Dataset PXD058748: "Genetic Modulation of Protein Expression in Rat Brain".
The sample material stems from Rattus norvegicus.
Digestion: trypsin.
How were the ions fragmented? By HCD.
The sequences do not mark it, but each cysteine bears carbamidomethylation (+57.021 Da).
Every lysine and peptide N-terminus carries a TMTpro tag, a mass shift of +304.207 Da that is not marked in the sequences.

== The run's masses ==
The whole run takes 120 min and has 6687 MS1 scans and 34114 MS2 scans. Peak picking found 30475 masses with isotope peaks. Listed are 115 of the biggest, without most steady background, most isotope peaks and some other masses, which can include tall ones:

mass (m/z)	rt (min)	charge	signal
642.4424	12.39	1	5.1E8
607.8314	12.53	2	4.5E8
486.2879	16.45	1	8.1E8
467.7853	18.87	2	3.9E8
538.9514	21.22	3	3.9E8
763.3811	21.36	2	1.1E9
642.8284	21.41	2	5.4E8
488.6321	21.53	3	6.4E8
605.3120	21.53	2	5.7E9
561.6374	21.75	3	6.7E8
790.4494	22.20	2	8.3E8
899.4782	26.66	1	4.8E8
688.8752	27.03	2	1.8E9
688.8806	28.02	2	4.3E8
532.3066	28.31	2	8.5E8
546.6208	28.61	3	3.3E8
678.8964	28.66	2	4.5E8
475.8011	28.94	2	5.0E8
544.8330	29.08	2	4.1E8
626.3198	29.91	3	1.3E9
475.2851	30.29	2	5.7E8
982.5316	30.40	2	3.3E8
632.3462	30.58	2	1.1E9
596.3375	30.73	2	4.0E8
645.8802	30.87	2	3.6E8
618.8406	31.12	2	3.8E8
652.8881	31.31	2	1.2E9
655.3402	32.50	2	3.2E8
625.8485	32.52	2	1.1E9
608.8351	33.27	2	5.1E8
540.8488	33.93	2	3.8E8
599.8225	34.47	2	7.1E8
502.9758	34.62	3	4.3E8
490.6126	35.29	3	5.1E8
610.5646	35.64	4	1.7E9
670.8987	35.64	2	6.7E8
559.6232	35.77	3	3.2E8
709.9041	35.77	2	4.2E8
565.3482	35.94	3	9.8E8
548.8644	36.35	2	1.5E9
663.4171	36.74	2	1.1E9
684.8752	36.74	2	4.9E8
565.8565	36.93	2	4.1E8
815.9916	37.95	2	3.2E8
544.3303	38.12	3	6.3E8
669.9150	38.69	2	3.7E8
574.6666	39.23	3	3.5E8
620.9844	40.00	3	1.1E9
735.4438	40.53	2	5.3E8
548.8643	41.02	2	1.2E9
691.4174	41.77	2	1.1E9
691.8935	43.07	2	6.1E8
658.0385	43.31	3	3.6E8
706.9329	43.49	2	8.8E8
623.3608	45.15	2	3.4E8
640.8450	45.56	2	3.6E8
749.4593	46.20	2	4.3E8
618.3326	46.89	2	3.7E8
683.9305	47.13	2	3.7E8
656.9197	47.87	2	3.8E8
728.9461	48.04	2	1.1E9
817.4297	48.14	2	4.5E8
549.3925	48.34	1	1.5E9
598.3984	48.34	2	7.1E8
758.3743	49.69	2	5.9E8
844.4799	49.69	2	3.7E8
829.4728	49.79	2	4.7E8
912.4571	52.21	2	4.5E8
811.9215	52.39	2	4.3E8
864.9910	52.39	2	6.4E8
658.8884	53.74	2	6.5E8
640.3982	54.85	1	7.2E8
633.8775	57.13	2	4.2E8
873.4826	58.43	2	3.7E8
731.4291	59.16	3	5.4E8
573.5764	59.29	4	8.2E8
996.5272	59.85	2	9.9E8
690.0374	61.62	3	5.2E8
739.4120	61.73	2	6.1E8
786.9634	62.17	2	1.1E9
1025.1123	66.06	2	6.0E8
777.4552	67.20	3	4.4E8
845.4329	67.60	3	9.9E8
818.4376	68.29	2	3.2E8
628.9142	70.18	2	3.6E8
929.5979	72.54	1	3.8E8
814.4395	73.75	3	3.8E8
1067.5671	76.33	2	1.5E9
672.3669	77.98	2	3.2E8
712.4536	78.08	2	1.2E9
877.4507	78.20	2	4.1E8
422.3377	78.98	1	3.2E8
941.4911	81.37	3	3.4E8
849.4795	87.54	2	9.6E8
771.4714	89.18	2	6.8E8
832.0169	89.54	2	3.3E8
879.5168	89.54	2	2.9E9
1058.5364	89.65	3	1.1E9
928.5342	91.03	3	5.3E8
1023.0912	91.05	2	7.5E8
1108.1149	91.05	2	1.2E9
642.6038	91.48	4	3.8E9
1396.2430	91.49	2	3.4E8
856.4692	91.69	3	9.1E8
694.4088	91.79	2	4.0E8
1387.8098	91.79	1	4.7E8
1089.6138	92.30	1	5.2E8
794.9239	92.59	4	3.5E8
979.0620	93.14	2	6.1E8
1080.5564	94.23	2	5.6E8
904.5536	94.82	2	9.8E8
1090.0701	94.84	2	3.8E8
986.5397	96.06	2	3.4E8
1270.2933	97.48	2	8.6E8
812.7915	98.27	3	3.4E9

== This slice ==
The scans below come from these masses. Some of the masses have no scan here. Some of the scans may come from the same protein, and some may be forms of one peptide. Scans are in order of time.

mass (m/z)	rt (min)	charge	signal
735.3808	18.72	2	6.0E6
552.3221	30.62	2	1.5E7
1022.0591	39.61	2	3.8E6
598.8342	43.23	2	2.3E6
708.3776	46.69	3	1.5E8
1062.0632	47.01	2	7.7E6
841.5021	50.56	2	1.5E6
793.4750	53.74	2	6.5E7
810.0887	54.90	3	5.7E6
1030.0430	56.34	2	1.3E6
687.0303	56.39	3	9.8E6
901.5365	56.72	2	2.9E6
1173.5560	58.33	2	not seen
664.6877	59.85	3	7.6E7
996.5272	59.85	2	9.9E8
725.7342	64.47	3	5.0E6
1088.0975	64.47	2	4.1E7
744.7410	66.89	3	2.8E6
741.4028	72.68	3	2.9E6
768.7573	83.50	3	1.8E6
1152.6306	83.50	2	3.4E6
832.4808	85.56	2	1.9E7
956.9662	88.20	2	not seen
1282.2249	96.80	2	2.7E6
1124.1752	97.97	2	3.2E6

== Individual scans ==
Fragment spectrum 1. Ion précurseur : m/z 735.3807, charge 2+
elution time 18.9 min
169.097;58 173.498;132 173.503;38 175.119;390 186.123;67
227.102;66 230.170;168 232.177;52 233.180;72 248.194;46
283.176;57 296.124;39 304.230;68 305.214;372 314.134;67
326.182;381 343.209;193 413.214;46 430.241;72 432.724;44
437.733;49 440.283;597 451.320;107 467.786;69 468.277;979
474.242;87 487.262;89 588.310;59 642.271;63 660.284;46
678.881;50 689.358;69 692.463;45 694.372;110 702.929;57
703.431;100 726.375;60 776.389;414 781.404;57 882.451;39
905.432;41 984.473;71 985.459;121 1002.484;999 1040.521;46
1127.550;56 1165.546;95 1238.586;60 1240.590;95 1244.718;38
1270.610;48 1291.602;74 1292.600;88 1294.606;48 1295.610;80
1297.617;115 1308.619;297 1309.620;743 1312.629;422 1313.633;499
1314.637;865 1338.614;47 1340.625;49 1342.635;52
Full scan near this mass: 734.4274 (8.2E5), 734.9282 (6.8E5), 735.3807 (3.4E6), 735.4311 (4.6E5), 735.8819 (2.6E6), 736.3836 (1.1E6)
Peptide: YPESTTGSPAR
Confidence in the match: 99%
Next best: nothing close
Source protein: Voltage-gated potassium channel subunit beta-2 (Kcnab2, P62483)
Ion assignments: 169.097 internal PA, 175.119 y1, 227.102 internal PE, 296.124 internal PES-H2O, 305.214 cleaved tag, 314.134 internal PES, 326.182 y3-NH3, 343.209 y3, 413.214 y4-NH3, 430.241 y4, 440.283 a1, 468.277 b1, 487.262 y5, 588.310 y6, 689.358 y7, 694.372 b3, 726.375 precursor-H2O²⁺, 776.389 y8, 781.404 b4, 882.451 b5, 905.432 y9, 984.473 y10-H2O, 985.459 y10-NH3, 1002.484 y10, 1040.521 b7, 1127.550 b8

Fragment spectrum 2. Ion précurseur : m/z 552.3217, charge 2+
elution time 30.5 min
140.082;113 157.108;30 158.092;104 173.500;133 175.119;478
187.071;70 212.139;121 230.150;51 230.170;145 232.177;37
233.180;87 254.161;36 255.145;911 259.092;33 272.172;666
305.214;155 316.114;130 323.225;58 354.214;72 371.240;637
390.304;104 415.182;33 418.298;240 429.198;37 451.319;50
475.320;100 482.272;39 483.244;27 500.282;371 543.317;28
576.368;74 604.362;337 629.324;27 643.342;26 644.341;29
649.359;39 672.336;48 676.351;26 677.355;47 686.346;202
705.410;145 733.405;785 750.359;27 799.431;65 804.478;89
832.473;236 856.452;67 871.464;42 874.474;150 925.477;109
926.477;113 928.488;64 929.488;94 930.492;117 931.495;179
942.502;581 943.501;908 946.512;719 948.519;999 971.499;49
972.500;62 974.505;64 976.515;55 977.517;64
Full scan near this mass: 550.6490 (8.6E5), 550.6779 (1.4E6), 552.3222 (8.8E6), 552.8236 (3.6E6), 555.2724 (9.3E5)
Peptide: LGEIDPR
Confidence in the match: 65%
Next best: nothing close
Source protein: RCG29619, isoform CRA_b (rCG_29619, A6ILD4), if the peptide is right
Ion assignments: 157.108 y1-H2O, 158.092 y1-NH3, 175.119 y1, 254.161 y2-H2O, 255.145 y2-NH3, 272.172 y2, 305.214 cleaved tag, 390.304 a1, 415.182 internal GEID, 418.298 b1, 475.320 b2, 482.272 y4-H2O, 500.282 y4, 543.317 precursor-H2O²⁺, 576.368 a3, 604.362 b3, 629.324 y5, 686.346 y6, 804.478 a5, 832.473 b5

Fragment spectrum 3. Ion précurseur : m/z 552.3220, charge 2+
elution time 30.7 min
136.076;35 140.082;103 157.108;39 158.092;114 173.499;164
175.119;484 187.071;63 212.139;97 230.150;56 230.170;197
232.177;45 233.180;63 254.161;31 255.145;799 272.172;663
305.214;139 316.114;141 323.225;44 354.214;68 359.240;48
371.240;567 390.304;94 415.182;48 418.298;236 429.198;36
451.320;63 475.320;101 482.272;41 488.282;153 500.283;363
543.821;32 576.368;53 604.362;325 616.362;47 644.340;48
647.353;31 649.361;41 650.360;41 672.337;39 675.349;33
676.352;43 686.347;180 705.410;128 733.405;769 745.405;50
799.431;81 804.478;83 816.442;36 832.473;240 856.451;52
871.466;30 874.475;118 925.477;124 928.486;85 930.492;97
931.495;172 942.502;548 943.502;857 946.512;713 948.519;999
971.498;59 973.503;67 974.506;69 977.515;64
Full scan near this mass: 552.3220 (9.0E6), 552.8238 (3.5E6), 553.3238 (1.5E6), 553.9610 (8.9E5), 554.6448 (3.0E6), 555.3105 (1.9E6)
Peptide: LGEIDPR
Confidence in the match: 45%
Next best: nothing close
Source protein: RCG29619, isoform CRA_b (rCG_29619, A6ILD4), if the peptide is right
Ion assignments: 157.108 y1-H2O, 158.092 y1-NH3, 175.119 y1, 254.161 y2-H2O, 255.145 y2-NH3, 272.172 y2, 305.214 cleaved tag, 390.304 a1, 415.182 internal GEID, 418.298 b1, 475.320 b2, 482.272 y4-H2O, 500.283 y4, 576.368 a3, 604.362 b3, 686.347 y6, 804.478 a5, 832.473 b5

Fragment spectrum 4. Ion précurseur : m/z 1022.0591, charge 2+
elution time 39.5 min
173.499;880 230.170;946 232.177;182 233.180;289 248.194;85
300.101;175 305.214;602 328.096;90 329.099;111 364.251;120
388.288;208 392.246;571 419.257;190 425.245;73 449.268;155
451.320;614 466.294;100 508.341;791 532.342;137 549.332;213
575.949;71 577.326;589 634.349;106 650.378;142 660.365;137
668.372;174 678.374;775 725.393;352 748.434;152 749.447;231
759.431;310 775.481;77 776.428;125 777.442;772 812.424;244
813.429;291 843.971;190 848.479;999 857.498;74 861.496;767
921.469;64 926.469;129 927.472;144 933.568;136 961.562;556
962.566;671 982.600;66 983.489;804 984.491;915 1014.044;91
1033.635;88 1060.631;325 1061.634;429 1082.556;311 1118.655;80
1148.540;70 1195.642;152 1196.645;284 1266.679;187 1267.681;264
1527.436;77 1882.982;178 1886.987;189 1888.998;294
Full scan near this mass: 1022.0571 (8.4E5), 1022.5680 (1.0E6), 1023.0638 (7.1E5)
Peptide: SGQTVALVGNSGCGK
Confidence in the match: 99%
Next best: nothing close
Source protein: P-type phospholipid transporter (Abcb1a, A0A9K3Y745) (or a close relative)
Ion assignments: 305.214 cleaved tag, 364.251 a1, 392.246 b1, 449.268 b2, 451.320 y1, 508.341 y2, 549.332 a3, 577.326 b3, 650.378 a4, 660.365 b4-H2O, 668.372 y3, 678.374 b4, 725.393 y4, 749.447 a5, 759.431 b5-H2O, 777.442 b5, 812.424 y5, 848.479 b6, 926.469 y6, 927.472 y6 iso1, 933.568 a7, 961.562 b7, 962.566 b7 iso1, 983.489 y7, 984.491 y7 iso1, 1060.631 b8, 1061.634 b8 iso1, 1082.556 y8, 1195.642 y9, 1266.679 y10, 1267.681 y10 iso1

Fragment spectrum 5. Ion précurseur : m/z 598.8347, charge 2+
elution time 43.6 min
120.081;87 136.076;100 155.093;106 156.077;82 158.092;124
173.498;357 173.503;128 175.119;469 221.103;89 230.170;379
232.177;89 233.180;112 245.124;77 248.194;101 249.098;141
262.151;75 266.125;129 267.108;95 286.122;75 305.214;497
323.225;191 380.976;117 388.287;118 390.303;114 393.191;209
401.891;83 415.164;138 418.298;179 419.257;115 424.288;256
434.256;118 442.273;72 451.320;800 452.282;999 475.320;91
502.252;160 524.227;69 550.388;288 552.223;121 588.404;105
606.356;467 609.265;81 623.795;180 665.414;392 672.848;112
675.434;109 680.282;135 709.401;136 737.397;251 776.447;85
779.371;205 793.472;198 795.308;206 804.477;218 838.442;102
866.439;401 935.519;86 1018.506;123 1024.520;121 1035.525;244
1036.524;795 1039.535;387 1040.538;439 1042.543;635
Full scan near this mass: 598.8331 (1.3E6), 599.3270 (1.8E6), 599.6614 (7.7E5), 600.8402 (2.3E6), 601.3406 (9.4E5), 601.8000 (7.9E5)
Peptide: LGLSEMSR
Confidence in the match: 99%
Next best: nothing close
Source protein: Calretinin (Calb2, P47728)
Ion assignments: 158.092 y1-NH3, 175.119 y1, 245.124 y2-NH3, 262.151 y2, 305.214 cleaved tag, 390.303 a1, 393.191 y3, 418.298 b1, 475.320 b2, 588.404 b3, 609.265 y5, 675.434 b4, 779.371 y7, 804.477 b5, 935.519 b6

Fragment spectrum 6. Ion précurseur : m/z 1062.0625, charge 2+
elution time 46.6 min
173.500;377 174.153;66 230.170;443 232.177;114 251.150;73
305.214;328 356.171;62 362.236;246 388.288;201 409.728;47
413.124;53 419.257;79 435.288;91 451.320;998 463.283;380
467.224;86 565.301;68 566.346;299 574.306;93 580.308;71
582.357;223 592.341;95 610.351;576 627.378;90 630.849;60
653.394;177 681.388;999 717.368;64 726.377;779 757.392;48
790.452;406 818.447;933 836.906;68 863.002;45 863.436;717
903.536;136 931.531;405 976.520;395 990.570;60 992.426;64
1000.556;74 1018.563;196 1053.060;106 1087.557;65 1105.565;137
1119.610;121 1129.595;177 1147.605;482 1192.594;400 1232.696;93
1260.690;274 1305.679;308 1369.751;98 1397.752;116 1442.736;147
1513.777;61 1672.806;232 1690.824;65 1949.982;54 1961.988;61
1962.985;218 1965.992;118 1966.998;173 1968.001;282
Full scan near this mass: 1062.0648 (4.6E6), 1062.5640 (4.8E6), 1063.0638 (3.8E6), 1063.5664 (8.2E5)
Peptide: GTFAHLSELHCDK
Confidence in the match: 99%
Next best: nothing close
Source protein: Hemoglobin subunit beta (Hbb, A0ABK0L3J9) (or a close relative)
Ion assignments: 251.150 internal HL, 305.214 cleaved tag, 356.171 internal FAH, 362.236 b1, 413.124 internal HCD, 435.288 a2, 451.320 y1, 463.283 b2, 467.224 internal HLSE, 565.301 b8-H2O²⁺, 566.346 y2, 574.306 b8²⁺, 582.357 a3, 592.341 b3-H2O, 610.351 b3, 630.849 b9²⁺, 653.394 a4, 681.388 b4, 726.377 y3, 757.392 y10²⁺, 790.452 a5, 818.447 b5, 836.906 b12²⁺, 863.436 y4, 903.536 a6, 931.531 b6, 976.520 y5, 990.570 a7, 1000.556 b7-H2O, 1018.563 b7, 1053.060 precursor-H2O²⁺, 1087.557 y6-H2O, 1105.565 y6, 1119.610 a8, 1129.595 b8-H2O, 1147.605 b8, 1192.594 y7, 1232.696 a9, 1260.690 b9, 1305.679 y8, 1369.751 a10, 1397.752 b10, 1442.736 y9, 1513.777 y10, 1672.806 b12

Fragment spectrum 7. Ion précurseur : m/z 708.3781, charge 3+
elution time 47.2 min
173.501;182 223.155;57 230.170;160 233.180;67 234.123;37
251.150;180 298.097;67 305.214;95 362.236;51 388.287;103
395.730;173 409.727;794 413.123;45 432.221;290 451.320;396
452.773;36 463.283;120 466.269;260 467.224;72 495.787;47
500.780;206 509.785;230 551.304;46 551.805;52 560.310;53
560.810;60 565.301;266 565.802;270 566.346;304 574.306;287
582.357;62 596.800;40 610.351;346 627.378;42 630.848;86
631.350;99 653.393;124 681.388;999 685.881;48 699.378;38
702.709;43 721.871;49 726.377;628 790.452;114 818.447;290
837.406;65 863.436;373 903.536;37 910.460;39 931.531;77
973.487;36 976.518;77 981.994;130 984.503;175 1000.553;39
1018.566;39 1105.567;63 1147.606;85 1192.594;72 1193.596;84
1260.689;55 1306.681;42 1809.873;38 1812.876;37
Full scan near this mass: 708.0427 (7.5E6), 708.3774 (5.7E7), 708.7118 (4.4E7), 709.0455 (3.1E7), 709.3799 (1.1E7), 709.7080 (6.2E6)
Same neutral mass as scan 6, in a different charge state. Shared peaks include that scan's b9²⁺, y1, y2, y3, y4, y5, y6 and y7.
Peptide: GTFAHLSELHCDK
Confidence in the match: 99%
Next best: nothing close
Source protein: Hemoglobin subunit beta (Hbb, A0ABK0L3J9) (or a close relative)
Ion assignments: 223.155 internal HL-CO, 251.150 internal HL, 298.097 internal HC, 305.214 cleaved tag, 362.236 b1, 409.727 b5²⁺, 413.123 internal HCD, 432.221 y4²⁺, 451.320 y1, 463.283 b2, 466.269 b6²⁺, 467.224 internal HLSE, 500.780 b7-H2O²⁺, 509.785 b7²⁺, 565.301 b8-H2O²⁺, 565.802 b8-H2O²⁺ iso1, 566.346 y2, 574.306 b8²⁺, 582.357 a3, 596.800 y7²⁺, 610.351 b3, 630.848 b9²⁺, 631.350 b9²⁺ iso1, 653.393 a4, 681.388 b4, 699.378 b10²⁺, 702.709 precursor-NH3³⁺, 721.871 y9²⁺, 726.377 y3, 790.452 a5, 818.447 b5, 863.436 y4, 903.536 a6, 931.531 b6, 976.518 y5, 1000.553 b7-H2O, 1018.566 b7, 1105.567 y6, 1147.606 b8, 1192.594 y7, 1193.596 y7 iso1, 1260.689 b9

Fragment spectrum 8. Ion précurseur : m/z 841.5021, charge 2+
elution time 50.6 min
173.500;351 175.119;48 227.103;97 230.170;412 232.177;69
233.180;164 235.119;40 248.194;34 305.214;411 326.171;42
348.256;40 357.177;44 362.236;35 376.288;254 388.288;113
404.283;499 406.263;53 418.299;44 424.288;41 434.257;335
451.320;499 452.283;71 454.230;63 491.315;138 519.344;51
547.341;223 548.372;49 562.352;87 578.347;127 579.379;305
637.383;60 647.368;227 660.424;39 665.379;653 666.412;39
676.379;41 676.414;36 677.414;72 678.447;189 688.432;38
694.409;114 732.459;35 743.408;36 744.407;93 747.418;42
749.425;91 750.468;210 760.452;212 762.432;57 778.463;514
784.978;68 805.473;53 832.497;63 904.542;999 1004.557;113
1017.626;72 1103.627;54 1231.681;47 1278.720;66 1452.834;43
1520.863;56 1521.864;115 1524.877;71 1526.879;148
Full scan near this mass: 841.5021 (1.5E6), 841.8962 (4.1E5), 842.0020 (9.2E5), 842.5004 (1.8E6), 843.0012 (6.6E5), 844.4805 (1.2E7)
Peptide: VSSSIPEVQK
Confidence in the match: 99%
Next best: nothing close
Source protein: Inverted formin 2 (Inf2, A0ABK0LVR6)
Ion assignments: 227.103 internal PE, 305.214 cleaved tag, 326.171 internal PEV, 357.177 internal EVQ, 376.288 a1, 404.283 b1, 451.320 y1, 454.230 internal PEVQ, 491.315 b2, 562.352 y2-NH3, 578.347 b3, 579.379 y2, 637.383 a4, 647.368 b4-H2O, 665.379 b4, 678.447 y3, 750.468 a5, 760.452 b5-H2O, 778.463 b5, 832.497 precursor-H2O²⁺, 904.542 y5, 1004.557 b7, 1017.626 y6, 1103.627 b8, 1231.681 b9, 1278.720 y9

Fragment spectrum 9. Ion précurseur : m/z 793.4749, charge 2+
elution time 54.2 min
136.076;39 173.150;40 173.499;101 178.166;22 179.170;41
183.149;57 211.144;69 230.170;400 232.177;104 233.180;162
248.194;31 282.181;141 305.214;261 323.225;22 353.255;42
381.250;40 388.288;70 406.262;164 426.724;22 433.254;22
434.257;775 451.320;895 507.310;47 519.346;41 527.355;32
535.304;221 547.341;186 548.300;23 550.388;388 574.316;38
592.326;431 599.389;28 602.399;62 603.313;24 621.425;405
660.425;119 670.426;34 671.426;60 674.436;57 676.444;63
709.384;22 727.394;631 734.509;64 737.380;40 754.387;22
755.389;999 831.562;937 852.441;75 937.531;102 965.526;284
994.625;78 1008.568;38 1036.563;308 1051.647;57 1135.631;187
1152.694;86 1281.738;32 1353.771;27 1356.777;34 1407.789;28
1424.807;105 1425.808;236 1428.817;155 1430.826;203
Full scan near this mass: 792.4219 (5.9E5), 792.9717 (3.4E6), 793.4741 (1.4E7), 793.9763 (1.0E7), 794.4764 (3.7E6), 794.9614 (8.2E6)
Peptide: ETGYPLAVK
Confidence in the match: 99%
Next best: nothing close
Source protein: Ubiquitin carboxyl-terminal hydrolase (Usp5, A6ILL7)
Ion assignments: 136.076 immonium Y, 183.149 internal PL-CO, 211.144 internal PL, 282.181 internal PLA, 305.214 cleaved tag, 381.250 internal PLAV, 406.262 a1, 434.257 b1, 451.320 y1, 507.310 a2, 535.304 b2, 550.388 y2, 574.316 b3-H2O, 592.326 b3, 621.425 y3, 727.394 a4, 734.509 y4, 737.380 b4-H2O, 755.389 b4, 831.562 y5, 852.441 b5, 937.531 a6, 965.526 b6, 994.625 y6, 1008.568 a7, 1036.563 b7, 1051.647 y7, 1135.631 b8, 1152.694 y8

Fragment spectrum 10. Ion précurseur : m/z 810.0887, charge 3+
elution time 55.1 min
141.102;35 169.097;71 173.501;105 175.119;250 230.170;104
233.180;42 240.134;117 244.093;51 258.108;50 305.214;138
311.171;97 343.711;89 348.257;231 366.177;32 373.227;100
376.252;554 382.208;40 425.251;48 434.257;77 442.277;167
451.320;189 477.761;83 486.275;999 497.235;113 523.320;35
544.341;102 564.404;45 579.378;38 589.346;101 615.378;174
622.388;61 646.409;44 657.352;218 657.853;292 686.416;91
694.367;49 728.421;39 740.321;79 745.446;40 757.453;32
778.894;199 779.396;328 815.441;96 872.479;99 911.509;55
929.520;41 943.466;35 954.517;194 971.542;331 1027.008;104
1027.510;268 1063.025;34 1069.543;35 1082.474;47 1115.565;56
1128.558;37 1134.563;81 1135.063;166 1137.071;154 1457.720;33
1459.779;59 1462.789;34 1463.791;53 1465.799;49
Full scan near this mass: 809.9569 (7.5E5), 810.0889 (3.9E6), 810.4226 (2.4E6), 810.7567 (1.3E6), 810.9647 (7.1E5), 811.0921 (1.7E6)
Peptide: APAAAADAGDVQDPERFPGLR
Confidence in the match: 99%
Next best: nothing close
Source protein: Similar to human chromosome 1 open reading frame 198 (C19h1orf198, D3ZY47)
Ion assignments: 141.102 internal PA-CO, 169.097 internal PA, 175.119 y1, 240.134 internal PAA, 244.093 internal QD, 258.108 internal AAD, 305.214 cleaved tag, 311.171 internal PAAA, 348.257 a1, 373.227 y6²⁺, 376.252 b1, 382.208 internal PAAAA, 425.251 y4-NH3, 442.277 y4, 477.761 y8-NH3²⁺, 486.275 y8²⁺, 497.235 internal PAAAAD, 544.341 b3, 589.346 y5, 615.378 b4, 657.352 y11²⁺, 657.853 y11²⁺ iso1, 686.416 b5, 728.421 y6-NH3, 745.446 y6, 757.453 b6, 778.894 y14²⁺, 779.396 y14²⁺ iso1, 872.479 b7, 954.517 y8-NH3, 971.542 y8, 1027.008 y20²⁺, 1069.543 y9-NH3, 1115.565 b10, 1457.720 b13

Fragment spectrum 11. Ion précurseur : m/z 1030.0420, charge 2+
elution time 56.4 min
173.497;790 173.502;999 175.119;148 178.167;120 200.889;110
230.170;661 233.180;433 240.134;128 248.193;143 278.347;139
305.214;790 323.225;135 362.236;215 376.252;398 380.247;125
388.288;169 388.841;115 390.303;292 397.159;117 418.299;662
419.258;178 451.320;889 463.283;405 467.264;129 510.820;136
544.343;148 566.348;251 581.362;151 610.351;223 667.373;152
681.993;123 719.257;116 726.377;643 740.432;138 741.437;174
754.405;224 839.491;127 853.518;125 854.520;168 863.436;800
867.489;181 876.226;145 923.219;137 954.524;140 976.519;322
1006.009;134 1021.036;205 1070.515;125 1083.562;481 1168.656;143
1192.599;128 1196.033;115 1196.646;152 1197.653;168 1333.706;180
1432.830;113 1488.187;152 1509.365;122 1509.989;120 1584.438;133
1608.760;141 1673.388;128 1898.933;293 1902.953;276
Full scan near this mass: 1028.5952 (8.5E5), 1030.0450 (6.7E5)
Peptide: GTFGSLSELHCDK
Confidence in the match: 99%
Next best: nothing close
Source protein: Hemoglobin subunit beta (Hbb, A0ABK0L3J9) (or a close relative)
Ion assignments: 305.214 cleaved tag, 362.236 b1, 451.320 y1, 463.283 b2, 566.348 y2, 610.351 b3, 667.373 b4, 726.377 y3, 754.405 b5, 839.491 a6, 863.436 y4, 867.489 b6, 954.524 b7, 976.519 y5, 1021.036 precursor-H2O²⁺, 1083.562 b8, 1168.656 a9, 1192.599 y7, 1196.646 b9, 1197.653 b9 iso1, 1333.706 b10, 1608.760 b12

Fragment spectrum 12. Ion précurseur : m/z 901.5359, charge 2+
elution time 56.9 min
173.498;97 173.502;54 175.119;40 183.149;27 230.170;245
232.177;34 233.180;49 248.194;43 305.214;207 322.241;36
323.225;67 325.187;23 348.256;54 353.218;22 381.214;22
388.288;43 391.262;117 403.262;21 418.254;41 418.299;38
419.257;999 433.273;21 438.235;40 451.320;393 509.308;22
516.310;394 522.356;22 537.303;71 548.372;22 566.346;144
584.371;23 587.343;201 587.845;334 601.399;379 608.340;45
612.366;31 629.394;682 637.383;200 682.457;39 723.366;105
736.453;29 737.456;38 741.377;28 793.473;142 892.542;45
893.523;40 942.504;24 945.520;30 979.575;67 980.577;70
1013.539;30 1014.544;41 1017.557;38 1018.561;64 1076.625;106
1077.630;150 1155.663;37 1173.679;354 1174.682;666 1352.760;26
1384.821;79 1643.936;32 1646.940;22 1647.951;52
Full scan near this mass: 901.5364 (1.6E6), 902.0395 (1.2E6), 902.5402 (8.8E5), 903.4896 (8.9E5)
Peptide: NPLPPSVGVADK
Confidence in the match: 99%
Next best: nothing close
Source protein: SERPINE1 mRNA-binding protein 1 (Serbp1, Q6AXS5)
Ion assignments: 305.214 cleaved tag, 381.214 internal PPSV, 391.262 a1, 419.257 b1, 438.235 internal PPSVG, 451.320 y1, 516.310 b2, 537.303 internal PPSVGV, 566.346 y2, 587.343 y9²⁺, 601.399 a3, 612.366 b3-NH3, 629.394 b3, 637.383 y3, 736.453 y4, 793.473 y5, 892.542 y6, 979.575 y7, 980.577 y7 iso1, 1076.625 y8, 1155.663 y9-H2O, 1173.679 y9

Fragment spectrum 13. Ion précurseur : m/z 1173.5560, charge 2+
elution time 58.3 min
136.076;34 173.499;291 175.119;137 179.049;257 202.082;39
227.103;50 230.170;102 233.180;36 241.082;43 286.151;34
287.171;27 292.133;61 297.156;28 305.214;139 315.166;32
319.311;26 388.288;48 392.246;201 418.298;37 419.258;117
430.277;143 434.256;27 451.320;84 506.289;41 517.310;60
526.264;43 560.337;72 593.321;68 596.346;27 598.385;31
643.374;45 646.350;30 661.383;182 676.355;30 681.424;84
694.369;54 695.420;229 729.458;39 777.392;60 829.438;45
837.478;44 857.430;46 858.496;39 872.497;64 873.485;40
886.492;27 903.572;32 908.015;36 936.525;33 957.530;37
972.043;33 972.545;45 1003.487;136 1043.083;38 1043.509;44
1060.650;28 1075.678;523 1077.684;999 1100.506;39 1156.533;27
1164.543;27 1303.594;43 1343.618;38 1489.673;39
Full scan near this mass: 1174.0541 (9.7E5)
Peptide: NSSTYWEGNPEMETLQR
Confidence in the match: 99%
Next best: nothing close
Source protein: threonine--tRNA ligase (Tars3, A0A8I6AAW1)
Ion assignments: 136.076 immonium Y, 175.119 y1, 286.151 y2-NH3, 305.214 cleaved tag, 419.258 b1, 506.289 b2, 517.310 y4, 593.321 b3, 646.350 y5, 676.355 b4-H2O, 694.369 b4, 777.392 y6, 829.438 a5, 857.430 b5, 1003.487 y8, 1043.509 b6, 1100.506 y9-NH3, 1156.533 y10-H2O, 1164.543 precursor-H2O²⁺, 1303.594 y11, 1343.618 b9, 1489.673 y12

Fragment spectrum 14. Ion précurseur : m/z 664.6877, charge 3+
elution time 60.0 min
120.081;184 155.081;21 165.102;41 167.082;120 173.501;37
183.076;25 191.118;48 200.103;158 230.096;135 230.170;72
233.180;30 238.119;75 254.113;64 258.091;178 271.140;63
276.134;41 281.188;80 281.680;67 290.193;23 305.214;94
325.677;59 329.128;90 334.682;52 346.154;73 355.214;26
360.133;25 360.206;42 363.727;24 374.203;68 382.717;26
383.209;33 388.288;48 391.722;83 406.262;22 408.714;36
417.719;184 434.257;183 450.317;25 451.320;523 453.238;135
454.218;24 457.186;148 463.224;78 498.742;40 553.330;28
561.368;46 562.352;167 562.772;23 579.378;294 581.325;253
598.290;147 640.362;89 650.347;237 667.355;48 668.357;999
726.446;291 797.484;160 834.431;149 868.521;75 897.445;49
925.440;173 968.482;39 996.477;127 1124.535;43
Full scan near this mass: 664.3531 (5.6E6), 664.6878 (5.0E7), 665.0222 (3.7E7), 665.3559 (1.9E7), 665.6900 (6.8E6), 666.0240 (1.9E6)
Peptide: EFSPCAQAAFQK
Confidence in the match: 99%
Next best: nothing close
Source protein: a variant or close relative of Hemoglobin subunit beta (Hbb, A0ABK0L3J9)
Ion assignments: 120.081 immonium F, 200.103 internal AQ, 230.096 internal PC-CO, 258.091 internal PC, 271.140 internal AQA, 276.134 internal FQ, 281.680 y2-NH3²⁺, 290.193 y2²⁺, 305.214 cleaved tag, 329.128 internal PCA, 355.214 y3-NH3²⁺, 360.133 internal CAQ, 363.727 y3²⁺, 406.262 a1, 434.257 b1, 451.320 y1, 457.186 internal PCAQ, 553.330 a2, 561.368 y2-H2O, 562.352 y2-NH3, 579.378 y2, 581.325 b2, 640.362 a3, 650.347 b3-H2O, 668.357 b3, 726.446 y3, 797.484 y4, 868.521 y5, 897.445 a5, 925.440 b5, 968.482 a6, 996.477 b6, 1124.535 b7

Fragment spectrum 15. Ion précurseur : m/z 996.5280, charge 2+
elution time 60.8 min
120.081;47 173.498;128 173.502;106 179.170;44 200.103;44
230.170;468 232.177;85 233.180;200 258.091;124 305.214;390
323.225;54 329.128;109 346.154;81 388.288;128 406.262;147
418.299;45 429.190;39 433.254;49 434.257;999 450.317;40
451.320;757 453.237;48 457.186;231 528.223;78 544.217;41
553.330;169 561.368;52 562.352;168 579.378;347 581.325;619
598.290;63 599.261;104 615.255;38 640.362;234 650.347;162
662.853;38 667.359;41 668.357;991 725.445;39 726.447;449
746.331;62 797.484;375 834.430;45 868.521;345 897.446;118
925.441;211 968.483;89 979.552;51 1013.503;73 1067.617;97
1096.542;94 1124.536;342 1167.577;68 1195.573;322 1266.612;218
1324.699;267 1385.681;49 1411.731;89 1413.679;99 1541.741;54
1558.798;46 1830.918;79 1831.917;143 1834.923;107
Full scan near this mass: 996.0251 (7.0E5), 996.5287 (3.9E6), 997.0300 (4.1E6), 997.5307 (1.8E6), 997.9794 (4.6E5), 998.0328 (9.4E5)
Same neutral mass as scan 14, in a different charge state. The peaks in common include that scan's b3, b5, b7, y1, y2, y3, y4 and y5.
Peptide: EFSPCAQAAFQK
Confidence in the match: 99%
Next best: nothing close
Source protein: a variant or close relative of Hemoglobin subunit beta (Hbb, A0ABK0L3J9)
Ion assignments: 120.081 immonium F, 200.103 internal AQ, 258.091 internal PC, 305.214 cleaved tag, 329.128 internal PCA, 406.262 a1, 434.257 b1, 451.320 y1, 457.186 internal PCAQ, 528.223 internal PCAQA, 553.330 a2, 561.368 y2-H2O, 562.352 y2-NH3, 579.378 y2, 581.325 b2, 599.261 internal PCAQAA, 640.362 a3, 650.347 b3-H2O, 662.853 y9²⁺, 668.357 b3, 726.447 y3, 797.484 y4, 868.521 y5, 897.446 a5, 925.441 b5, 979.552 y6-NH3, 1067.617 y7, 1096.542 a7, 1124.536 b7, 1167.577 a8, 1195.573 b8, 1266.612 b9, 1324.699 y9, 1385.681 a10, 1411.731 y10, 1413.679 b10, 1541.741 b11, 1558.798 y11

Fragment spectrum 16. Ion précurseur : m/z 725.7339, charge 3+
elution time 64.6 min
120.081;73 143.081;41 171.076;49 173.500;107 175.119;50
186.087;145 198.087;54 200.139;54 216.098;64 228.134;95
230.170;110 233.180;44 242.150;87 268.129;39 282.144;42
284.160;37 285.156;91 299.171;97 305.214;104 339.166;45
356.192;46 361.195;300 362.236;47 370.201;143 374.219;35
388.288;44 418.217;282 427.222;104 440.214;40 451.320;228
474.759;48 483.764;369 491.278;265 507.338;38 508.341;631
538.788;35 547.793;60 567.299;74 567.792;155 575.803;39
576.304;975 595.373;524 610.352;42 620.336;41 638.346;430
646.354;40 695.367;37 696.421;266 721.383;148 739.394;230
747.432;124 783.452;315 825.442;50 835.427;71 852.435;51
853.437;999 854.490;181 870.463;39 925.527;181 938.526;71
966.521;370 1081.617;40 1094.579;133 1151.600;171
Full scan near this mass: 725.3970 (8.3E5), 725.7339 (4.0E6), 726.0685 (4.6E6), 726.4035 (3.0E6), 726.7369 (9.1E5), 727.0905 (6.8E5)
Peptide: GEFTNLQGVAASTSGK
Confidence in the match: 99%
Next best: nothing close
Source protein: Tripartite motif-containing protein 2 (Trim2, D3ZQG6)
Ion assignments: 120.081 immonium F, 143.081 internal AA, 186.087 internal QG, 198.087 internal TN-H2O, 200.139 internal NL-CO, 216.098 internal TN, 228.134 internal NL, 242.150 internal LQ, 285.156 internal QGV, 299.171 internal LQG, 305.214 cleaved tag, 356.192 internal NLQ, 362.236 b1, 451.320 y1, 491.278 b2, 508.341 y2, 595.373 y3, 610.352 a3, 620.336 b3-H2O, 638.346 b3, 696.421 y4, 721.383 b4-H2O, 739.394 b4, 783.452 y5, 825.442 a5, 835.427 b5-H2O, 853.437 b5, 854.490 y6, 925.527 y7, 938.526 a6, 966.521 b6, 1081.617 y9, 1094.579 b7, 1151.600 b8

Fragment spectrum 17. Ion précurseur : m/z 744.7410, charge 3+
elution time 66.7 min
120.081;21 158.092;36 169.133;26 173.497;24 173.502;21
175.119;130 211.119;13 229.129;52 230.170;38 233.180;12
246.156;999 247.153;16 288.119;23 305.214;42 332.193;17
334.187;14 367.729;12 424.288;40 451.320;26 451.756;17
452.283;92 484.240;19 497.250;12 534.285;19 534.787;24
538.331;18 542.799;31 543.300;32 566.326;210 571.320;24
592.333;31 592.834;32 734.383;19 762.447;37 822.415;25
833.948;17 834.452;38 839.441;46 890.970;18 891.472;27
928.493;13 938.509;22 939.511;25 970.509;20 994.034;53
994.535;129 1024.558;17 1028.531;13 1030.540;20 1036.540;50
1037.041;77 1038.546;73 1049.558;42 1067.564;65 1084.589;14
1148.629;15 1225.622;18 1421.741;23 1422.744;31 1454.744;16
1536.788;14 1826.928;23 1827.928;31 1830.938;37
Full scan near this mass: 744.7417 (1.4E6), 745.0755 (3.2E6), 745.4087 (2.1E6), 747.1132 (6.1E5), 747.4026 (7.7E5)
Peptide: FNPVTGEVPPRYPLDAR
Confidence in the match: 99%
Next best: nothing close
Source protein: Hemopexin (Hpx, P20059)
Ion assignments: 120.081 immonium F, 158.092 y1-NH3, 175.119 y1, 229.129 y2-NH3, 246.156 y2, 288.119 internal TGE, 305.214 cleaved tag, 424.288 a1, 452.283 b1, 484.240 internal PVTGE, 534.285 y9-NH3²⁺, 534.787 y9-NH3²⁺ iso1, 538.331 a2, 542.799 y9²⁺, 543.300 y9²⁺ iso1, 566.326 b2, 571.320 y5, 592.333 y10²⁺, 592.834 y10²⁺ iso1, 734.383 y6, 762.447 b4, 833.948 y15²⁺, 890.970 y16²⁺, 891.472 y16²⁺ iso1, 970.509 y8-NH3, 994.034 b15²⁺, 1049.558 b7, 1067.564 y9-NH3, 1084.589 y9, 1148.629 b8

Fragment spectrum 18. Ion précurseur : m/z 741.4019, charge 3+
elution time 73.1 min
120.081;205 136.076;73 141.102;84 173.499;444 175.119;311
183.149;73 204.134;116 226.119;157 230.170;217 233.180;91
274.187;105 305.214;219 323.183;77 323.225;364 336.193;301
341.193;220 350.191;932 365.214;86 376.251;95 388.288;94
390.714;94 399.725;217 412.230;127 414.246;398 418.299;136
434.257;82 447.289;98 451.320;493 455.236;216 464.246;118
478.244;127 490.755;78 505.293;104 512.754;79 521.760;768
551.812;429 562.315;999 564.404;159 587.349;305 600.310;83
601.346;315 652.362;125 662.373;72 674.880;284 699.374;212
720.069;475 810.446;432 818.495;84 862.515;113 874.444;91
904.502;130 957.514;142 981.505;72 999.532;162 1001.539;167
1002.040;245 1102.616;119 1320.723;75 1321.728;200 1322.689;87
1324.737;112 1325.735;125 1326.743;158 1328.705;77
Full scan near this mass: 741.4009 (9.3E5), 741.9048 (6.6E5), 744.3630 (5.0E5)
Peptide: ERPTSLNVFPLADGM(+15.99)VR
Confidence in the match: 90%
Next best: nothing close
Source protein: C-Jun-amino-terminal kinase-interacting protein 3 (Mapk8ip3, E9PSK7)
Ion assignments: 120.081 immonium F, 175.119 y1, 274.187 y2, 305.214 cleaved tag, 414.246 y4-CH4SO, 434.257 b1, 478.244 y4, 551.812 b7²⁺, 600.310 y6-CH4SO, 601.346 b8²⁺, 674.880 b9²⁺, 720.069 precursor-CH4SO³⁺, 810.446 y8-CH4SO, 874.444 y8, 957.514 y9-CH4SO, 1102.616 b7

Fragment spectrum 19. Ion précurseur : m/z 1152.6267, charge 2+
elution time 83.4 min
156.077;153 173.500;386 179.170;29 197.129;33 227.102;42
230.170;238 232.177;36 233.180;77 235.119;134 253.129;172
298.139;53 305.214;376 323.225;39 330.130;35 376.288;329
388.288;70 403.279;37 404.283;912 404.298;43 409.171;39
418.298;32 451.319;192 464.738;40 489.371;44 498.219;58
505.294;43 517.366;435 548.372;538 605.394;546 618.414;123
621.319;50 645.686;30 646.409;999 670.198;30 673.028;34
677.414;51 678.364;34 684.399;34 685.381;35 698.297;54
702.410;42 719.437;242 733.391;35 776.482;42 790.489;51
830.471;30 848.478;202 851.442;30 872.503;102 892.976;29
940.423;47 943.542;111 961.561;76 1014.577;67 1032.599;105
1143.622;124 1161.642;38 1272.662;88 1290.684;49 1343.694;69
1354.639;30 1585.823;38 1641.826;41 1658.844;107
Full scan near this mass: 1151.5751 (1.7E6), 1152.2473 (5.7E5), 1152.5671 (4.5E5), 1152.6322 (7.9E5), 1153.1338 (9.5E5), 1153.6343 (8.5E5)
Peptide: VLEPEAAEEALENGPK
Confidence in the match: 99%
Next best: nothing close
Source protein: Golgi resident protein GCP60 (Acbd3, Q7TNY6)
Ion assignments: 227.102 internal EP, 298.139 internal PEA, 305.214 cleaved tag, 330.130 internal AEE, 376.288 a1, 404.283 b1, 451.319 y1, 489.371 a2, 498.219 internal PEAAE, 517.366 b2, 548.372 y2, 605.394 y3, 618.414 a3, 646.409 b3, 702.410 y4-NH3, 719.437 y4, 830.471 y5-H2O, 848.478 y5, 872.503 b5, 943.542 b6, 961.561 y6, 1014.577 b7, 1032.599 y7, 1143.622 b8, 1161.642 y8, 1272.662 b9, 1290.684 y9, 1343.694 b10, 1585.823 b12, 1641.826 y13-NH3, 1658.844 y13

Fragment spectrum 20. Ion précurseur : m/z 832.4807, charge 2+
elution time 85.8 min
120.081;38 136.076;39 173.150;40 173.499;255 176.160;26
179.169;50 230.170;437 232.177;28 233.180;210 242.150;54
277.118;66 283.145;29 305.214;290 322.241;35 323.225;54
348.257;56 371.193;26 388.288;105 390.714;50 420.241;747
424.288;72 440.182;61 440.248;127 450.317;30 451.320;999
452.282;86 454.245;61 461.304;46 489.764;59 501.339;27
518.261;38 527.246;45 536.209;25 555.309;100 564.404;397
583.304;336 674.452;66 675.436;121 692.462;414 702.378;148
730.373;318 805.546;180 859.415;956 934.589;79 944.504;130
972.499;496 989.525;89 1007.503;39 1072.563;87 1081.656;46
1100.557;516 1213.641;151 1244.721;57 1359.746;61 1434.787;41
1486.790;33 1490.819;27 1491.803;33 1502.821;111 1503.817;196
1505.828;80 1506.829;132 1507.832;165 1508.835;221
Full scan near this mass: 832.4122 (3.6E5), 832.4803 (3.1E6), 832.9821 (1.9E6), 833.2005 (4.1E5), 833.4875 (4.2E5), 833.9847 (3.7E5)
Peptide: DYFEIQIK
Confidence in the match: 99%
Next best: nothing close
Source protein: E3 ubiquitin-protein ligase RNF14 (Rnf14, A6J3G1)
Ion assignments: 120.081 immonium F, 136.076 immonium Y, 242.150 internal IQ, 277.118 internal FE, 305.214 cleaved tag, 371.193 internal EIQ, 420.241 b1, 440.182 internal YFE, 451.320 y1, 518.261 internal FEIQ, 555.309 a2, 564.404 y2, 583.304 b2, 674.452 y3-H2O, 675.436 y3-NH3, 692.462 y3, 702.378 a3, 730.373 b3, 805.546 y4, 859.415 b4, 934.589 y5, 944.504 a5, 972.499 b5, 1072.563 a6, 1081.656 y6, 1100.557 b6, 1213.641 b7, 1244.721 y7

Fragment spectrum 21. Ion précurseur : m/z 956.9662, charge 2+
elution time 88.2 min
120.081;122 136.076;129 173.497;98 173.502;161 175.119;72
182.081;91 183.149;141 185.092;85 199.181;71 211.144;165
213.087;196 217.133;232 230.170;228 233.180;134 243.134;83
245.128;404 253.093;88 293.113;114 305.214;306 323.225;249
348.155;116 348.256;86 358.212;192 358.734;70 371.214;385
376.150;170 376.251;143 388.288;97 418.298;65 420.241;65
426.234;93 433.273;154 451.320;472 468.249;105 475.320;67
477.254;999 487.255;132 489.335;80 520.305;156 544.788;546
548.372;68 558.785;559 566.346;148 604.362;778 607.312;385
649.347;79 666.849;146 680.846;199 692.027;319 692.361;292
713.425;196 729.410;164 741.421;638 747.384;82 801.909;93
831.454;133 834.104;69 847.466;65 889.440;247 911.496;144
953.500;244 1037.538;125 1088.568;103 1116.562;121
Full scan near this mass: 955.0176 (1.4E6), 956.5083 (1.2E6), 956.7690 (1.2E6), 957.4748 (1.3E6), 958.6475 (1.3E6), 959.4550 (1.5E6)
Peptide: ALDHPDYPFLEEY
Confidence in the match: 99%
Next best: nothing close
Source protein: Aldo-keto reductase family 1 member C15 (Akr1c15, D3ZF77)
Ion assignments: 120.081 immonium F, 136.076 immonium Y, 182.081 y1, 293.113 y2-H2O, 305.214 cleaved tag, 348.256 a1, 358.212 internal PFL, 376.150 internal PDY, 376.251 b1, 468.249 b6-H2O²⁺, 477.254 b6²⁺, 487.255 internal PFLE, 489.335 b2, 558.785 b7²⁺, 604.362 b3, 607.312 b8²⁺, 680.846 b9²⁺, 713.425 a4, 741.421 b4, 801.909 b11²⁺, 953.500 b6, 1088.568 a7, 1116.562 b7

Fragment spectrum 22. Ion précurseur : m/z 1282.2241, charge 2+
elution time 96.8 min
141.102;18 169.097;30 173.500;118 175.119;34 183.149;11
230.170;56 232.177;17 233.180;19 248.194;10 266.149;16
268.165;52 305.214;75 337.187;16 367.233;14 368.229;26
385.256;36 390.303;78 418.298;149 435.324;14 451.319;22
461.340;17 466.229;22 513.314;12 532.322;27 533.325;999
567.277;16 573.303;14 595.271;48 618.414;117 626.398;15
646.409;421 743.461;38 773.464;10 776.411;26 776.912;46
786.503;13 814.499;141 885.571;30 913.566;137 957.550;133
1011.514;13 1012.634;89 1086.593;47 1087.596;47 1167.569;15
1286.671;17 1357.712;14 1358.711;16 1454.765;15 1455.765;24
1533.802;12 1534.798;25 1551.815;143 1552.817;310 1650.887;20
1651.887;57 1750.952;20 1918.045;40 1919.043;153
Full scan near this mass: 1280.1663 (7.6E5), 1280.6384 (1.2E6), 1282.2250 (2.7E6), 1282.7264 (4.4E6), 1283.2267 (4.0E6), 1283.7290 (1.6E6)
Peptide: LDIPAVVPPAAEEPSFLQPLR
Confidence in the match: 99%
Next best: nothing close
Source protein: Inactive rhomboid protein 1 (Rhbdf1, Q499S9)
Ion assignments: 141.102 internal PA-CO, 169.097 internal PA, 175.119 y1, 266.149 internal PPA, 268.165 internal PAV, 305.214 cleaved tag, 337.187 internal PPAA, 367.233 internal PAVV, 368.229 y3-NH3, 385.256 y3, 390.303 a1, 418.298 b1, 466.229 internal PPAAE, 513.314 y4, 533.325 b2, 573.303 internal PSFLQ, 595.271 internal PPAAEE, 618.414 a3, 626.398 y5, 646.409 b3, 743.461 b4, 773.464 y6, 776.411 y14²⁺, 776.912 y14²⁺ iso1, 786.503 a5, 814.499 b5, 885.571 a6, 913.566 b6, 957.550 y8, 1012.634 b7, 1086.593 y9, 1087.596 y9 iso1, 1286.671 y11, 1357.712 y12, 1358.711 y12 iso1, 1454.765 y13, 1455.765 y13 iso1, 1533.802 y14-H2O, 1534.798 y14-NH3, 1551.815 y14, 1650.887 y15, 1918.045 y18

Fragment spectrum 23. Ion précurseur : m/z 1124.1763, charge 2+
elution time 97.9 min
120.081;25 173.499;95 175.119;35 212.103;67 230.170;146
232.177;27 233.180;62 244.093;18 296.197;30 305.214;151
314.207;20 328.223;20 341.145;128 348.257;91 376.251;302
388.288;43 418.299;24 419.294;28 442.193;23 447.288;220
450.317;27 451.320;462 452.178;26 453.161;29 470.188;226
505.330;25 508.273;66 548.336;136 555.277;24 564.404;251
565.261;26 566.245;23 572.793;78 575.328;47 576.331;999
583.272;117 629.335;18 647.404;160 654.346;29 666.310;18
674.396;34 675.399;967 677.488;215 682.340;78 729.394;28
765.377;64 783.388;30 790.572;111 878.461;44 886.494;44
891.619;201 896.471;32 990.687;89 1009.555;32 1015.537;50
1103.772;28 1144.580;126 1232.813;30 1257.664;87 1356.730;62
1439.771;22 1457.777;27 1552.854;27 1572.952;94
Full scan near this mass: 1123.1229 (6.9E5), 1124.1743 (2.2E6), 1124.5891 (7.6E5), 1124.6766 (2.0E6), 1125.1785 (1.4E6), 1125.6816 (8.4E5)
Peptide: AAEVPNEELVTLLLK
Confidence in the match: 99%
Next best: nothing close
Source protein: Vacuolar protein sorting 13 homolog C (Vps13c, A0A8I5ZMR7)
Ion assignments: 212.103 internal PN, 244.093 internal NE, 296.197 internal LVT-H2O, 305.214 cleaved tag, 314.207 internal LVT, 328.223 internal TLL, 341.145 internal PNE, 348.257 a1, 376.251 b1, 419.294 a2, 447.288 b2, 451.320 y1, 470.188 internal PNEE, 548.336 a3, 564.404 y2, 576.331 b3, 583.272 internal PNEEL, 647.404 a4, 675.399 b4, 677.488 y3, 682.340 internal PNEELV, 790.572 y4, 886.494 b6, 891.619 y5, 990.687 y6, 1015.537 b7, 1103.772 y7, 1144.580 b8, 1232.813 y8, 1257.664 b9, 1356.730 b10, 1439.771 b11-H2O, 1457.777 b11, 1552.854 b12-H2O, 1572.952 y11

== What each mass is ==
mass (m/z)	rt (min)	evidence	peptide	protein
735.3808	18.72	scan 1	YPESTTGSPAR	Kcnab2
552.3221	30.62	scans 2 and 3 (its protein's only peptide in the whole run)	LGEIDPR (uncertain)	RCG29619, isoform CRA_b (A6ILD4), if the peptide is right (rests on one peptide)
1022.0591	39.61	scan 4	SGQTVALVGNSGCGK	Abcb1a (or a close relative)
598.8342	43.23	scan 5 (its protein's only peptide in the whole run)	LGLSEMSR	Calb2 (rests on one peptide)
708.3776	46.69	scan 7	GTFAHLSELHCDK	Hbb (or a close relative)
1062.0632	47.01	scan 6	GTFAHLSELHCDK	Hbb (or a close relative)
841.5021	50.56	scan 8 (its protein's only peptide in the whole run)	VSSSIPEVQK	Inf2 (rests on one peptide)
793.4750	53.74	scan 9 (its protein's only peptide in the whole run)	ETGYPLAVK	Usp5 (rests on one peptide)
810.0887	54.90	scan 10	APAAAADAGDVQDPERFPGLR	C19h1orf198
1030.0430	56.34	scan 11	GTFGSLSELHCDK	Hbb (or a close relative)
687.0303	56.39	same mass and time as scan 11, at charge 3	GTFGSLSELHCDK	Hbb (or a close relative)
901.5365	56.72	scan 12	NPLPPSVGVADK	Serbp1
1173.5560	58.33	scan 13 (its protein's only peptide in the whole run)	NSSTYWEGNPEMETLQR	Tars3 (rests on one peptide)
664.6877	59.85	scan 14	EFSPCAQAAFQK	a variant or close relative of Hbb
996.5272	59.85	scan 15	EFSPCAQAAFQK	a variant or close relative of Hbb
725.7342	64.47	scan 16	GEFTNLQGVAASTSGK	Trim2
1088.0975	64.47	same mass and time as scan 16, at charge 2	GEFTNLQGVAASTSGK	Trim2
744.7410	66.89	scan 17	FNPVTGEVPPRYPLDAR	Hpx
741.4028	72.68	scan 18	ERPTSLNVFPLADGM(+15.99)VR	Mapk8ip3
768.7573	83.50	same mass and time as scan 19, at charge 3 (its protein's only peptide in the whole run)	VLEPEAAEEALENGPK	Acbd3 (rests on one peptide)
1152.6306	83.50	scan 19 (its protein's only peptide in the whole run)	VLEPEAAEEALENGPK	Acbd3 (rests on one peptide)
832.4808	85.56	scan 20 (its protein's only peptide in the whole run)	DYFEIQIK	Rnf14 (rests on one peptide)
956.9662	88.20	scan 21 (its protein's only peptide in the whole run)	ALDHPDYPFLEEY	Akr1c15 (rests on one peptide)
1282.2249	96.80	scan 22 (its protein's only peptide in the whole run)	LDIPAVVPPAAEEPSFLQPLR	Rhbdf1 (rests on one peptide)
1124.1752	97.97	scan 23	AAEVPNEELVTLLLK	Vps13c

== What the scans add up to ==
- Scans 6, 7, 11, 14 and 15: 3 peptides of Hemoglobin subunit beta (Hbb, A0ABK0L3J9) or of its close relatives.